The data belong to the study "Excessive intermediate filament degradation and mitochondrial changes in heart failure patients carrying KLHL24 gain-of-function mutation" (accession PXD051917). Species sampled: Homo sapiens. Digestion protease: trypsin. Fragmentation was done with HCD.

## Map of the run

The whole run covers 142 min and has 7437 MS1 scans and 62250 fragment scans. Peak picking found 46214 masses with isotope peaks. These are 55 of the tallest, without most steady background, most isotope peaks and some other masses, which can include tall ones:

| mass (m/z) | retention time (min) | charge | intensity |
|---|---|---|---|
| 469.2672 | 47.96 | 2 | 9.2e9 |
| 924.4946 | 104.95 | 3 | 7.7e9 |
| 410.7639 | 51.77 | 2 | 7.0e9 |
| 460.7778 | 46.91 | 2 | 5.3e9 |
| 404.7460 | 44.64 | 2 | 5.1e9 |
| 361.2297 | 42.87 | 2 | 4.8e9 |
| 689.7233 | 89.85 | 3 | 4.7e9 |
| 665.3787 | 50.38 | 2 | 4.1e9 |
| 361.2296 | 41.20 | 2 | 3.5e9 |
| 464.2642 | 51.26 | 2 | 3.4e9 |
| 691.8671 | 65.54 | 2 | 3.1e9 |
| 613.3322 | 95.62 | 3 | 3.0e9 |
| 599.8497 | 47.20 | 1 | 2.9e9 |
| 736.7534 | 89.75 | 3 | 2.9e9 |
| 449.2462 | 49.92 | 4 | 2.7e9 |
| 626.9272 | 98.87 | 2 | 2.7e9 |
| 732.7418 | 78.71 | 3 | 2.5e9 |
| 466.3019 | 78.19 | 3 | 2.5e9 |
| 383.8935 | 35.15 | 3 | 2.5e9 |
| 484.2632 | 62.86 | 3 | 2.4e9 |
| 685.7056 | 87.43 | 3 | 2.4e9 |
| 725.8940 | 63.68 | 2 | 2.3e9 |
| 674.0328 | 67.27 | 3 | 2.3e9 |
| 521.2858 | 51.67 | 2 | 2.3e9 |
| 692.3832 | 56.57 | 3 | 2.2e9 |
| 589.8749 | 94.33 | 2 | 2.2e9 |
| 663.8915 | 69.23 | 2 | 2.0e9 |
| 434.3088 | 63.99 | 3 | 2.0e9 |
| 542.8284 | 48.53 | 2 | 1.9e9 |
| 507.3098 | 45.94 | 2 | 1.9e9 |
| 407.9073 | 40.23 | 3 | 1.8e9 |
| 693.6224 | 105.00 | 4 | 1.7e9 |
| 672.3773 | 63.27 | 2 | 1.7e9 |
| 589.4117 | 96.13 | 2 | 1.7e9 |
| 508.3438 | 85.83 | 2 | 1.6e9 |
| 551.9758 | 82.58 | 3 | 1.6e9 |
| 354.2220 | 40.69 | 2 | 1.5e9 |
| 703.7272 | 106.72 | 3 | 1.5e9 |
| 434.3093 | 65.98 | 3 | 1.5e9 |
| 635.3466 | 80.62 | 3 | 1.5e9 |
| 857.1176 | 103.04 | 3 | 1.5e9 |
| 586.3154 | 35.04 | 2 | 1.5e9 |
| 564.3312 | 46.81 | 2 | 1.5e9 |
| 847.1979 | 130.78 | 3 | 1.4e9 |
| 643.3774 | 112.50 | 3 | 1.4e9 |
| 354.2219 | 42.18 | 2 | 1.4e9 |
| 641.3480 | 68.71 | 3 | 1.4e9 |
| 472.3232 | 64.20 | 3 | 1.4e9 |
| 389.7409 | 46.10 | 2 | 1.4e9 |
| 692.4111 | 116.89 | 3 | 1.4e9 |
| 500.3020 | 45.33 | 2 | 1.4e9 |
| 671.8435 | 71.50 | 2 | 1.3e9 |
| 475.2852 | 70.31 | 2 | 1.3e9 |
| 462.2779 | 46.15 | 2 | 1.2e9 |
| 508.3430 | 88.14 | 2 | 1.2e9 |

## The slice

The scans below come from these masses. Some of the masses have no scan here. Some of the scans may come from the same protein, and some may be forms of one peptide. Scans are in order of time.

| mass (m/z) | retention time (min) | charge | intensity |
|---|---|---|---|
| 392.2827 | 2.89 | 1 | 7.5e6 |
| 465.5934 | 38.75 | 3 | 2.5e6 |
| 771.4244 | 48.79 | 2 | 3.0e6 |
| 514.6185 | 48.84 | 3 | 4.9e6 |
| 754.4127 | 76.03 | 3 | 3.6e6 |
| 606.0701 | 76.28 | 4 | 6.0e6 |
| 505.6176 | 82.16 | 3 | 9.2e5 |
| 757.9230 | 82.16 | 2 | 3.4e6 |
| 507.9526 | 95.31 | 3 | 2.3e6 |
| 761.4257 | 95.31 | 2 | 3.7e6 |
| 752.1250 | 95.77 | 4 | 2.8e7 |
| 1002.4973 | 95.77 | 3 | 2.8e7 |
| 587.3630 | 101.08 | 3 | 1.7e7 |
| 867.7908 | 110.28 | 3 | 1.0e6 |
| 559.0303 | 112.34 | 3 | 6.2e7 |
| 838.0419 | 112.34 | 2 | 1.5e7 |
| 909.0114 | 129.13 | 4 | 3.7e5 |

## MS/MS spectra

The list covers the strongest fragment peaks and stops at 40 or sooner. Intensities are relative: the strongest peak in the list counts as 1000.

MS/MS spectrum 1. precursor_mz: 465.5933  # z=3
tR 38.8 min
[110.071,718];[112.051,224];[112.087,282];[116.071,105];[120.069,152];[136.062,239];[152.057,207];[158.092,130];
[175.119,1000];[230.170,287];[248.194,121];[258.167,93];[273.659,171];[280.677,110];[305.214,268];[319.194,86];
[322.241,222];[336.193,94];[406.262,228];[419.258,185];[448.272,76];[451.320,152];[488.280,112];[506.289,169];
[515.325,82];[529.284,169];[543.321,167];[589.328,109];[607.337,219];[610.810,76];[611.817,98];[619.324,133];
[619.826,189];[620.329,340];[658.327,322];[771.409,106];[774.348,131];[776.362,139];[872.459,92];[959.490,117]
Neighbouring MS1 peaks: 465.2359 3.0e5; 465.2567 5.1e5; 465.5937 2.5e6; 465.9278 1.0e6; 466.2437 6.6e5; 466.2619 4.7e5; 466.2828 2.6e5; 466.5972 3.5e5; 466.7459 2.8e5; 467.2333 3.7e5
Proposed sequence: (tmtpro)-NSTIENTRR (confident)
From: Mothers against decapentaplegic homolog 5 (SMAD5, Q99717) (or a close relative)
Ions assigned:
[110.071,718] "?";[112.051,224] "?";[112.087,282] "R-NH3 immonium";[116.071,105] "?";[120.069,152] "?";[136.062,239] "?";[152.057,207] "?";[158.092,130] "y1-NH3";
[175.119,1000] "y1";[230.170,287] "?";[248.194,121] "?";[258.167,93] "?";[273.659,171] "y4^2+";[280.677,110] "?";[305.214,268] "cleaved tag";[319.194,86] "?";
[322.241,222] "?";[336.193,94] "?";[406.262,228] "?";[419.258,185] "b1";[448.272,76] "?";[451.320,152] "?";[488.280,112] "b2-H2O";[506.289,169] "b2";
[515.325,82] "?";[529.284,169] "y4-NH3";[543.321,167] "?";[589.328,109] "b3-H2O";[607.337,219] "b3";[610.810,76] "?";[611.817,98] "?";[619.324,133] "?";
[619.826,189] "?";[620.329,340] "?";[658.327,322] "y5-NH3";[771.409,106] "y6-NH3";[774.348,131] "?";[776.362,139] "?";[872.459,92] "y7-NH3";[959.490,117] "y8-NH3"

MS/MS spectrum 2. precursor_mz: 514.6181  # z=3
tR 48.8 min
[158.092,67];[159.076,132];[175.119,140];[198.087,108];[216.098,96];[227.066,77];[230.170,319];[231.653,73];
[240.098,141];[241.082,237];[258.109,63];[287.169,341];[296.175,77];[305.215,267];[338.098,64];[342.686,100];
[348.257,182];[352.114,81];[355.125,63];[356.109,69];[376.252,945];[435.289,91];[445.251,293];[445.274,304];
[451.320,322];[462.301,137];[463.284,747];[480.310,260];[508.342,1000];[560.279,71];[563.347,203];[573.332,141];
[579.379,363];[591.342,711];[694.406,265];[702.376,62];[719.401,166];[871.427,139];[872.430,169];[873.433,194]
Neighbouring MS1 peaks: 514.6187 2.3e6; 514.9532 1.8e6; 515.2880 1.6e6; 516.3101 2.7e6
Proposed sequence: (tmtpro)-ASQQEDAGK(tmtpro) (confident)
From: V-set and transmembrane domain-containing protein 2-like protein (VSTM2L, Q96N03)
Ions assigned:
[158.092,67] "?";[159.076,132] "?";[175.119,140] "?";[198.087,108] "int(SQ-H2O)";[216.098,96] "int(SQ)";[227.066,77] "?";[230.170,319] "?";[231.653,73] "?";
[240.098,141] "int(QE-H2O)";[241.082,237] "?";[258.109,63] "int(QE)";[287.169,341] "?";[296.175,77] "?";[305.215,267] "cleaved tag";[338.098,64] "?";[342.686,100] "?";
[348.257,182] "a1";[352.114,81] "?";[355.125,63] "?";[356.109,69] "?";[376.252,945] "b1";[435.289,91] "a2";[445.251,293] "?";[445.274,304] "b2-H2O";
[451.320,322] "y1";[462.301,137] "?";[463.284,747] "b2";[480.310,260] "?";[508.342,1000] "y2";[560.279,71] "?";[563.347,203] "a3";[573.332,141] "b3-H2O";
[579.379,363] "y3";[591.342,711] "b3";[694.406,265] "y4";[702.376,62] "b4-NH3";[719.401,166] "b4";[871.427,139] "?";[872.430,169] "?";[873.433,194] "?"

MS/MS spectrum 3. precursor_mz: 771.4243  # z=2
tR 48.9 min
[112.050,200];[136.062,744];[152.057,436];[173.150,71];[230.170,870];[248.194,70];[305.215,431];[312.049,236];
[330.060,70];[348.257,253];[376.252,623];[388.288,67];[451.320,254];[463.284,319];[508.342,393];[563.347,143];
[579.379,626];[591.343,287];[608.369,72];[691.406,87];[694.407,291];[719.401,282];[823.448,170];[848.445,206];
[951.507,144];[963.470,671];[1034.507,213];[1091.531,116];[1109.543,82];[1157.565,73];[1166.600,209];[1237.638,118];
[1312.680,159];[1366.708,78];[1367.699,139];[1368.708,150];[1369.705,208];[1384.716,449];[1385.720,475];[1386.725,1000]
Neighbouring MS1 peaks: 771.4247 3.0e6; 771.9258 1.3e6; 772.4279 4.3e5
Same neutral mass as scan 2, in a different charge state and at about the same time. The peaks in common include scan 2's b1, b2, b3, b4, y1, y2, y3 and y4.
Proposed sequence: (tmtpro)-ASQQEDAGK(tmtpro) (confident)
From: V-set and transmembrane domain-containing protein 2-like protein (VSTM2L, Q96N03)
Ions assigned:
[112.050,200] "?";[136.062,744] "?";[152.057,436] "?";[173.150,71] "?";[230.170,870] "?";[248.194,70] "?";[305.215,431] "cleaved tag";[312.049,236] "?";
[330.060,70] "?";[348.257,253] "a1";[376.252,623] "b1";[388.288,67] "?";[451.320,254] "y1";[463.284,319] "b2";[508.342,393] "y2";[563.347,143] "a3";
[579.379,626] "y3";[591.343,287] "b3";[608.369,72] "?";[691.406,87] "a4";[694.407,291] "y4";[719.401,282] "b4";[823.448,170] "y5";[848.445,206] "b5";
[951.507,144] "y6";[963.470,671] "b6";[1034.507,213] "b7";[1091.531,116] "b8";[1109.543,82] "?";[1157.565,73] "?";[1166.600,209] "y8";[1237.638,118] "?";
[1312.680,159] "?";[1366.708,78] "?";[1367.699,139] "?";[1368.708,150] "?";[1369.705,208] "?";[1384.716,449] "?";[1385.720,475] "?";[1386.725,1000] "?"

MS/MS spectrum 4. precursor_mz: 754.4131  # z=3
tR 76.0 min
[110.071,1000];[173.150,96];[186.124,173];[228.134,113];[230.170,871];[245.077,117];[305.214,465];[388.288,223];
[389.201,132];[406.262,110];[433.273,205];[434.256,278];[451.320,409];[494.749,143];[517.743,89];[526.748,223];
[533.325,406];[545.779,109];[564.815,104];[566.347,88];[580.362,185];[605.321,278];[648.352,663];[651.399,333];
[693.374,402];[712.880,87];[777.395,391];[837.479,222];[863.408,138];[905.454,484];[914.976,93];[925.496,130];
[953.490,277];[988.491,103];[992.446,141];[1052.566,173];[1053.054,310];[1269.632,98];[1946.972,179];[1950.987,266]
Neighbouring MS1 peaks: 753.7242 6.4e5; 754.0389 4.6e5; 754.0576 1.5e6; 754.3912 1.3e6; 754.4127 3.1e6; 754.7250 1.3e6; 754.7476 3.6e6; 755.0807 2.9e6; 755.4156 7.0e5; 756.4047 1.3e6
Proposed sequence: (tmtpro)-QGDEEEK(tmtpro)WAEK(tmtpro) (confident)
From: Mothers against decapentaplegic homolog 5 (SMAD5, Q99717) (or a close relative)
Ions assigned:
[110.071,1000] "?";[173.150,96] "?";[186.124,173] "?";[228.134,113] "?";[230.170,871] "?";[245.077,117] "?";[305.214,465] "cleaved tag";[388.288,223] "?";
[389.201,132] "?";[406.262,110] "?";[433.273,205] "b1";[434.256,278] "?";[451.320,409] "y1";[494.749,143] "?";[517.743,89] "?";[526.748,223] "?";
[533.325,406] "?";[545.779,109] "?";[564.815,104] "?";[566.347,88] "?";[580.362,185] "y2";[605.321,278] "b3";[648.352,663] "?";[651.399,333] "y3";
[693.374,402] "?";[712.880,87] "b7^2+";[777.395,391] "?";[837.479,222] "y4";[863.408,138] "b5";[905.454,484] "?";[914.976,93] "y10^2+";[925.496,130] "?";
[953.490,277] "?";[988.491,103] "?";[992.446,141] "b6";[1052.566,173] "?";[1053.054,310] "?";[1269.632,98] "?";[1946.972,179] "?";[1950.987,266] "?"

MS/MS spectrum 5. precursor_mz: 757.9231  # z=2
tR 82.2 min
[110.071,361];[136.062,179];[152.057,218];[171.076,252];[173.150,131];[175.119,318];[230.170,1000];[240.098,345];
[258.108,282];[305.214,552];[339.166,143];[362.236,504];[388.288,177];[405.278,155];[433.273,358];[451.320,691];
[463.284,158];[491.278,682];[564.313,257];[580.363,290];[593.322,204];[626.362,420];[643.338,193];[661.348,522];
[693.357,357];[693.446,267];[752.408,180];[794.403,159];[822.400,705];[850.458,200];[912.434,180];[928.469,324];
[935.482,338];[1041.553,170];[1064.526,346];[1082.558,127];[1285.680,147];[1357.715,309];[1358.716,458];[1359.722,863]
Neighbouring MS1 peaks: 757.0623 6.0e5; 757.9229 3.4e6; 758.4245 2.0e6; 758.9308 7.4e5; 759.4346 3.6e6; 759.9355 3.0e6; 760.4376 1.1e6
Proposed sequence: (tmtpro)-GAMEELEK(tmtpro) (confident)
From: Mothers against decapentaplegic homolog 5 (SMAD5, Q99717) (or a close relative)
Ions assigned:
[110.071,361] "?";[136.062,179] "?";[152.057,218] "?";[171.076,252] "?";[173.150,131] "?";[175.119,318] "?";[230.170,1000] "?";[240.098,345] "?";
[258.108,282] "?";[305.214,552] "cleaved tag";[339.166,143] "?";[362.236,504] "b1";[388.288,177] "?";[405.278,155] "a2";[433.273,358] "b2";[451.320,691] "y1";
[463.284,158] "?";[491.278,682] "?";[564.313,257] "b3";[580.363,290] "y2";[593.322,204] "?";[626.362,420] "?";[643.338,193] "?";[661.348,522] "?";
[693.357,357] "b4";[693.446,267] "y3";[752.408,180] "?";[794.403,159] "a5";[822.400,705] "b5";[850.458,200] "?";[912.434,180] "?";[928.469,324] "?";
[935.482,338] "b6";[1041.553,170] "?";[1064.526,346] "b7";[1082.558,127] "?";[1285.680,147] "?";[1357.715,309] "?";[1358.716,458] "?";[1359.722,863] "?"

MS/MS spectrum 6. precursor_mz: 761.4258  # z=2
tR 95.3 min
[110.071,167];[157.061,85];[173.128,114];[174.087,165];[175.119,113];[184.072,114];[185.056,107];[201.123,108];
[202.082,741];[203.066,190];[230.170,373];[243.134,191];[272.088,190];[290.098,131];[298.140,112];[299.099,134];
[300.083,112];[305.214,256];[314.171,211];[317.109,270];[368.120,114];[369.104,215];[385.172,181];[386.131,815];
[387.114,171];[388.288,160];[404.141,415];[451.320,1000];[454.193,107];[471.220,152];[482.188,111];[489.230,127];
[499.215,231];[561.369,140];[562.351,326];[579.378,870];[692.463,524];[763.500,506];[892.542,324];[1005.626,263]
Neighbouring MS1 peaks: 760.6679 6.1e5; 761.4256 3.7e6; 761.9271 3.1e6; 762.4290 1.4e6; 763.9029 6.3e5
Proposed sequence: NSDSILEAIQK(tmtpro) (confident)
From: NADH dehydrogenase [ubiquinone] flavoprotein 2, mitochondrial (NDUFV2, P19404)
Ions assigned:
[110.071,167] "?";[157.061,85] "?";[173.128,114] "int(SI-CO)";[174.087,165] "a2";[175.119,113] "?";[184.072,114] "b2-H2O";[185.056,107] "b2-NH3";[201.123,108] "int(SI)";
[202.082,741] "b2";[203.066,190] "int(SD)";[230.170,373] "?";[243.134,191] "int(LE)";[272.088,190] "int(SDS-H2O)";[290.098,131] "int(SDS)";[298.140,112] "?";[299.099,134] "b3-H2O";
[300.083,112] "b3-NH3";[305.214,256] "cleaved tag";[314.171,211] "int(LEA)";[317.109,270] "b3";[368.120,114] "?";[369.104,215] "?";[385.172,181] "?";[386.131,815] "b4-H2O";
[387.114,171] "b4-NH3";[388.288,160] "?";[404.141,415] "b4";[451.320,1000] "y1";[454.193,107] "?";[471.220,152] "?";[482.188,111] "?";[489.230,127] "?";
[499.215,231] "b5-H2O";[561.369,140] "y2-H2O";[562.351,326] "y2-NH3";[579.378,870] "y2";[692.463,524] "y3";[763.500,506] "y4";[892.542,324] "y5";[1005.626,263] "y6"

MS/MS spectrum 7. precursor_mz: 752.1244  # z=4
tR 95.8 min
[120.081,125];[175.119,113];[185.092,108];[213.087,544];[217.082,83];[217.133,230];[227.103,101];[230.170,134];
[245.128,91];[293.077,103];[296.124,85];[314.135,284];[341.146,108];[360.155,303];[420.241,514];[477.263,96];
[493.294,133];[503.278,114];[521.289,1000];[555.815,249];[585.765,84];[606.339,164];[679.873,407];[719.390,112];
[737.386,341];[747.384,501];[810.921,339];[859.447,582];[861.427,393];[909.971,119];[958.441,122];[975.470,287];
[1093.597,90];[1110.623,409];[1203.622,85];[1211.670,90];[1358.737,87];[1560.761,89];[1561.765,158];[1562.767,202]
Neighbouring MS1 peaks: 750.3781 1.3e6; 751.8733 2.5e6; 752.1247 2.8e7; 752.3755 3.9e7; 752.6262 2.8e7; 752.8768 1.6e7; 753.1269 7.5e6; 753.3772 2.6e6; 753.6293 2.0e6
Proposed sequence: (tmtpro)-DTPENNPDTPFDFTPENYK(tmtpro)R (confident)
From: NADH dehydrogenase [ubiquinone] flavoprotein 2, mitochondrial (NDUFV2, P19404)
Ions assigned:
[120.081,125] "F immonium";[175.119,113] "y1";[185.092,108] "int(PD-CO)";[213.087,544] "int(PD)";[217.082,83] "int(DT)";[217.133,230] "int(PF-CO)";[227.103,101] "int(PE)";[230.170,134] "?";
[245.128,91] "int(PF)";[293.077,103] "?";[296.124,85] "int(PDT-H2O)";[314.135,284] "int(PDT)";[341.146,108] "int(PEN)";[360.155,303] "int(PFD)";[420.241,514] "b1";[477.263,96] "?";
[493.294,133] "a2";[503.278,114] "b2-H2O";[521.289,1000] "b2";[555.815,249] "y6^2+";[585.765,84] "?";[606.339,164] "y7^2+";[679.873,407] "y8^2+";[719.390,112] "a4";
[737.386,341] "y9^2+";[747.384,501] "b4";[810.921,339] "y10^2+";[859.447,582] "y11^2+";[861.427,393] "b5";[909.971,119] "y12^2+";[958.441,122] "b6-NH3";[975.470,287] "b6";
[1093.597,90] "y6-NH3";[1110.623,409] "y6";[1203.622,85] "?";[1211.670,90] "y7";[1358.737,87] "y8";[1560.761,89] "?";[1561.765,158] "?";[1562.767,202] "?"

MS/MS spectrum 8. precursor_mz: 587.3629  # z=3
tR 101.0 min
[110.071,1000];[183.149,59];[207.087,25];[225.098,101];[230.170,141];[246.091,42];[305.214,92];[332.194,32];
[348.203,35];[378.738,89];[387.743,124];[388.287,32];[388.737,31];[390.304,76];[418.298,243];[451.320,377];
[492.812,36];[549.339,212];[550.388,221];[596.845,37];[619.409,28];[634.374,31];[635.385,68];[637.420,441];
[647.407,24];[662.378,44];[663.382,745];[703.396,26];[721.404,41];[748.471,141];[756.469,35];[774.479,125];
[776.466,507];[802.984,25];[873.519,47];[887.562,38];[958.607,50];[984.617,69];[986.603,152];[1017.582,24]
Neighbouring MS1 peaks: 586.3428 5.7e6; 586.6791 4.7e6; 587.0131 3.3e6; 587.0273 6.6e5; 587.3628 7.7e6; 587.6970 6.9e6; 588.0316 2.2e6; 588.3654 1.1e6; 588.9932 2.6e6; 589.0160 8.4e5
Proposed sequence: (tmtpro)-LMNLPLHSVK(tmtpro) (confident)
From: Protein Niban 1 (NIBAN1, Q9BZQ8)
Ions assigned:
[110.071,1000] "H immonium";[183.149,59] "?";[207.087,25] "int(HS-H2O)";[225.098,101] "int(HS)";[230.170,141] "?";[246.091,42] "int(MN)";[305.214,92] "cleaved tag";[332.194,32] "?";
[348.203,35] "int(PLH)";[378.738,89] "y4-H2O^2+";[387.743,124] "y4^2+";[388.287,32] "?";[388.737,31] "?";[390.304,76] "a1";[418.298,243] "b1";[451.320,377] "y1";
[492.812,36] "y6^2+";[549.339,212] "b2";[550.388,221] "y2";[596.845,37] "b8-H2O^2+";[619.409,28] "y3-H2O";[634.374,31] "?";[635.385,68] "a3";[637.420,441] "y3";
[647.407,24] "?";[662.378,44] "?";[663.382,745] "b3";[703.396,26] "?";[721.404,41] "?";[748.471,141] "a4";[756.469,35] "y4-H2O";[774.479,125] "y4";
[776.466,507] "b4";[802.984,25] "?";[873.519,47] "b5";[887.562,38] "y5";[958.607,50] "a6";[984.617,69] "y6";[986.603,152] "b6";[1017.582,24] "?"

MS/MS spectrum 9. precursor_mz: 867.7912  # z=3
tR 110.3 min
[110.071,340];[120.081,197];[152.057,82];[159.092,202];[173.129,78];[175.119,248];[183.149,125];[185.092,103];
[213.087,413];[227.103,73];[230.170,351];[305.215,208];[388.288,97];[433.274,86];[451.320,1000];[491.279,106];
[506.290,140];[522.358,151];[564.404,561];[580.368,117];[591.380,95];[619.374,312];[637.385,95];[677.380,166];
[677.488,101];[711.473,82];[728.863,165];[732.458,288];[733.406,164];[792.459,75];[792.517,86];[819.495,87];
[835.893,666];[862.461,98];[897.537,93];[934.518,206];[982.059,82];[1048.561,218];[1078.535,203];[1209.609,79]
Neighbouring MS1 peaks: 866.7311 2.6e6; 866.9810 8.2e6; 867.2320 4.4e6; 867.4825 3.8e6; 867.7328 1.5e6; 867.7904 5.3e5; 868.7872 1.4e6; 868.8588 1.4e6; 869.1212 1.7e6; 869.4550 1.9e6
Proposed sequence: (tmtpro)-SNILSDNPDFSDEADIIK(tmtpro) (confident)
From: WD repeat and HMG-box DNA-binding protein 1 (WDHD1, O75717)
Ions assigned:
[110.071,340] "?";[120.081,197] "F immonium";[152.057,82] "?";[159.092,202] "?";[173.129,78] "?";[175.119,248] "?";[183.149,125] "?";[185.092,103] "int(PD-CO)";
[213.087,413] "int(PD)";[227.103,73] "?";[230.170,351] "?";[305.215,208] "cleaved tag";[388.288,97] "?";[433.274,86] "?";[451.320,1000] "y1";[491.279,106] "?";
[506.290,140] "b2";[522.358,151] "?";[564.404,561] "y2";[580.368,117] "?";[591.380,95] "a3";[619.374,312] "b3";[637.385,95] "?";[677.380,166] "?";
[677.488,101] "y3";[711.473,82] "?";[728.863,165] "?";[732.458,288] "b4";[733.406,164] "?";[792.459,75] "?";[792.517,86] "y4";[819.495,87] "b5";
[835.893,666] "?";[862.461,98] "?";[897.537,93] "?";[934.518,206] "b6";[982.059,82] "?";[1048.561,218] "b7";[1078.535,203] "?";[1209.609,79] "?"
Likely co-fragmented peptide: (tmtpro)-ESGVGQTDWSGVEAGEFLK(tmtpro)/3 at m/z 868.79, with b4 677.380, y3 711.473, b6 862.461, y5 897.537, b8 1078.535

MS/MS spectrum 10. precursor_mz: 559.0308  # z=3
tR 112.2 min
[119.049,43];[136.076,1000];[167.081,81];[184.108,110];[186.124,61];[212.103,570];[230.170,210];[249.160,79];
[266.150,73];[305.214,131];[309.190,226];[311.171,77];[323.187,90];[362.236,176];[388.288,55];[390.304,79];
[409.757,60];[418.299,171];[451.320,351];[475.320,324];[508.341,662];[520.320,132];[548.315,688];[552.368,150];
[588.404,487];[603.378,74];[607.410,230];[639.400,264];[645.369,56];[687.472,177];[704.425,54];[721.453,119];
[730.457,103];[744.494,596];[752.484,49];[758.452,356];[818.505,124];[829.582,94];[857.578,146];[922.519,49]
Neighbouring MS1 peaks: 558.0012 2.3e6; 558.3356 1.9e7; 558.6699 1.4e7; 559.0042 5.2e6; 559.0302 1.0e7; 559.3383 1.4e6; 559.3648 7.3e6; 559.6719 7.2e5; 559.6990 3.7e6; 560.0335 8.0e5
Proposed sequence: (tmtpro)-IGIVGLPNVGK(tmtpro) (confident)
From: Obg-like ATPase 1 (OLA1, Q9NTK5)
Ions assigned:
[119.049,43] "?";[136.076,1000] "?";[167.081,81] "?";[184.108,110] "int(PN-CO)";[186.124,61] "?";[212.103,570] "int(PN)";[230.170,210] "?";[249.160,79] "?";
[266.150,73] "?";[305.214,131] "cleaved tag";[309.190,226] "?";[311.171,77] "int(PNV)";[323.187,90] "?";[362.236,176] "?";[388.288,55] "?";[390.304,79] "a1";
[409.757,60] "y5^2+";[418.299,171] "b1";[451.320,351] "y1";[475.320,324] "b2";[508.341,662] "y2";[520.320,132] "?";[548.315,688] "?";[552.368,150] "?";
[588.404,487] "b3";[603.378,74] "?";[607.410,230] "y3";[639.400,264] "?";[645.369,56] "?";[687.472,177] "b4";[704.425,54] "y4-NH3";[721.453,119] "y4";
[730.457,103] "?";[744.494,596] "b5";[752.484,49] "?";[758.452,356] "?";[818.505,124] "y5";[829.582,94] "a6";[857.578,146] "b6";[922.519,49] "?"

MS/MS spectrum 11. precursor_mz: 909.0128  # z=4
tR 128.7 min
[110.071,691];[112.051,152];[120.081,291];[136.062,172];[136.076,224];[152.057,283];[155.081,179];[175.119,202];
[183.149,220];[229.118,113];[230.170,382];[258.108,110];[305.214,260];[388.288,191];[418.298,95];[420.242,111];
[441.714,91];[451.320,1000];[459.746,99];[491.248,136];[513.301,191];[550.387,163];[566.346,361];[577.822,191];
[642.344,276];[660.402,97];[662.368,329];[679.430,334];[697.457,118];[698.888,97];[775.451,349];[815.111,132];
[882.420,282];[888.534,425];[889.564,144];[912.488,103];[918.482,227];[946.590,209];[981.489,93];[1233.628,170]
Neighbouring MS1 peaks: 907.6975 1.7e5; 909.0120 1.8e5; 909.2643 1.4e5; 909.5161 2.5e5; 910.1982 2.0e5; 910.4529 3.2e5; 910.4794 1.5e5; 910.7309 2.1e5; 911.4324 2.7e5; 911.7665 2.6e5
Proposed sequence: (tmtpro)-DIEIIHEELQLK(tmtpro)DEEMIGPIIDK(tmtpro) (confident)
From: Obg-like ATPase 1 (OLA1, Q9NTK5)
Ions assigned:
[110.071,691] "H immonium";[112.051,152] "?";[120.081,291] "?";[136.062,172] "?";[136.076,224] "?";[152.057,283] "?";[155.081,179] "int(GP)";[175.119,202] "?";
[183.149,220] "?";[229.118,113] "int(ID)";[230.170,382] "?";[258.108,110] "?";[305.214,260] "cleaved tag";[388.288,191] "?";[418.298,95] "?";[420.242,111] "b1";
[441.714,91] "?";[451.320,1000] "y1";[459.746,99] "?";[491.248,136] "?";[513.301,191] "b6^2+";[550.387,163] "?";[566.346,361] "y2";[577.822,191] "b7^2+";
[642.344,276] "b8^2+";[660.402,97] "?";[662.368,329] "b3";[679.430,334] "y3";[697.457,118] "?";[698.888,97] "b9^2+";[775.451,349] "b4";[815.111,132] "b15^3+";
[882.420,282] "?";[888.534,425] "b5";[889.564,144] "y5";[912.488,103] "?";[918.482,227] "?";[946.590,209] "y6";[981.489,93] "?";[1233.628,170] "?"

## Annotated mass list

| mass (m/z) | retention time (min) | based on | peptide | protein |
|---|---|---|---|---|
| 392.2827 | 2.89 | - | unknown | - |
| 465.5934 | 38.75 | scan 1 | (tmtpro)-NSTIENTRR | SMAD5 (or a close relative) |
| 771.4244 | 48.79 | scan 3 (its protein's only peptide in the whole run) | (tmtpro)-ASQQEDAGK(tmtpro) | VSTM2L (rests on one peptide) |
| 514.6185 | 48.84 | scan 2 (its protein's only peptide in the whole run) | (tmtpro)-ASQQEDAGK(tmtpro) | VSTM2L (rests on one peptide) |
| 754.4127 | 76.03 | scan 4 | (tmtpro)-QGDEEEK(tmtpro)WAEK(tmtpro) | SMAD5 (or a close relative) |
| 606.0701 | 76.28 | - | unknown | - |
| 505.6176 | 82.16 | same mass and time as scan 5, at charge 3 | (tmtpro)-GAMEELEK(tmtpro) | SMAD5 (or a close relative) |
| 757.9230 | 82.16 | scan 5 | (tmtpro)-GAMEELEK(tmtpro) | SMAD5 (or a close relative) |
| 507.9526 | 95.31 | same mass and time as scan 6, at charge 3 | NSDSILEAIQK(tmtpro) | NDUFV2 |
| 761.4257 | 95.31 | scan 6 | NSDSILEAIQK(tmtpro) | NDUFV2 |
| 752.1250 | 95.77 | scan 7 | (tmtpro)-DTPENNPDTPFDFTPENYK(tmtpro)R | NDUFV2 |
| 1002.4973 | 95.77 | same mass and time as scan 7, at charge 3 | (tmtpro)-DTPENNPDTPFDFTPENYK(tmtpro)R | NDUFV2 |
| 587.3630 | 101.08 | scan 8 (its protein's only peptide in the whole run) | (tmtpro)-LMNLPLHSVK(tmtpro) | NIBAN1 (rests on one peptide) |
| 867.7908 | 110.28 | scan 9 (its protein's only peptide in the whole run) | (tmtpro)-SNILSDNPDFSDEADIIK(tmtpro) | WDHD1 (rests on one peptide) |
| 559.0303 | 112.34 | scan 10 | (tmtpro)-IGIVGLPNVGK(tmtpro) | OLA1 |
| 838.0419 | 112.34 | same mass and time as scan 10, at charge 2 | (tmtpro)-IGIVGLPNVGK(tmtpro) | OLA1 |
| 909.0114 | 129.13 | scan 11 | (tmtpro)-DIEIIHEELQLK(tmtpro)DEEMIGPIIDK(tmtpro) | OLA1 |

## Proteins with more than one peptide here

- Scans 1, 4 and 5: 3 peptides of Mothers against decapentaplegic homolog 5 (SMAD5, Q99717). These scans cover residues 23-33, 47-54 and 320-328 of its 465 residues. Each could also come from a close relative.
- Scans 6 and 7: 2 peptides of NADH dehydrogenase [ubiquinone] flavoprotein 2, mitochondrial (NDUFV2, P19404). These scans cover residues 43-62 and 144-154 of its 249 residues.
- Scans 10 and 11: 2 peptides of Obg-like ATPase 1 (OLA1, Q9NTK5). These scans cover residues 25-35 and 144-166 of its 396 residues.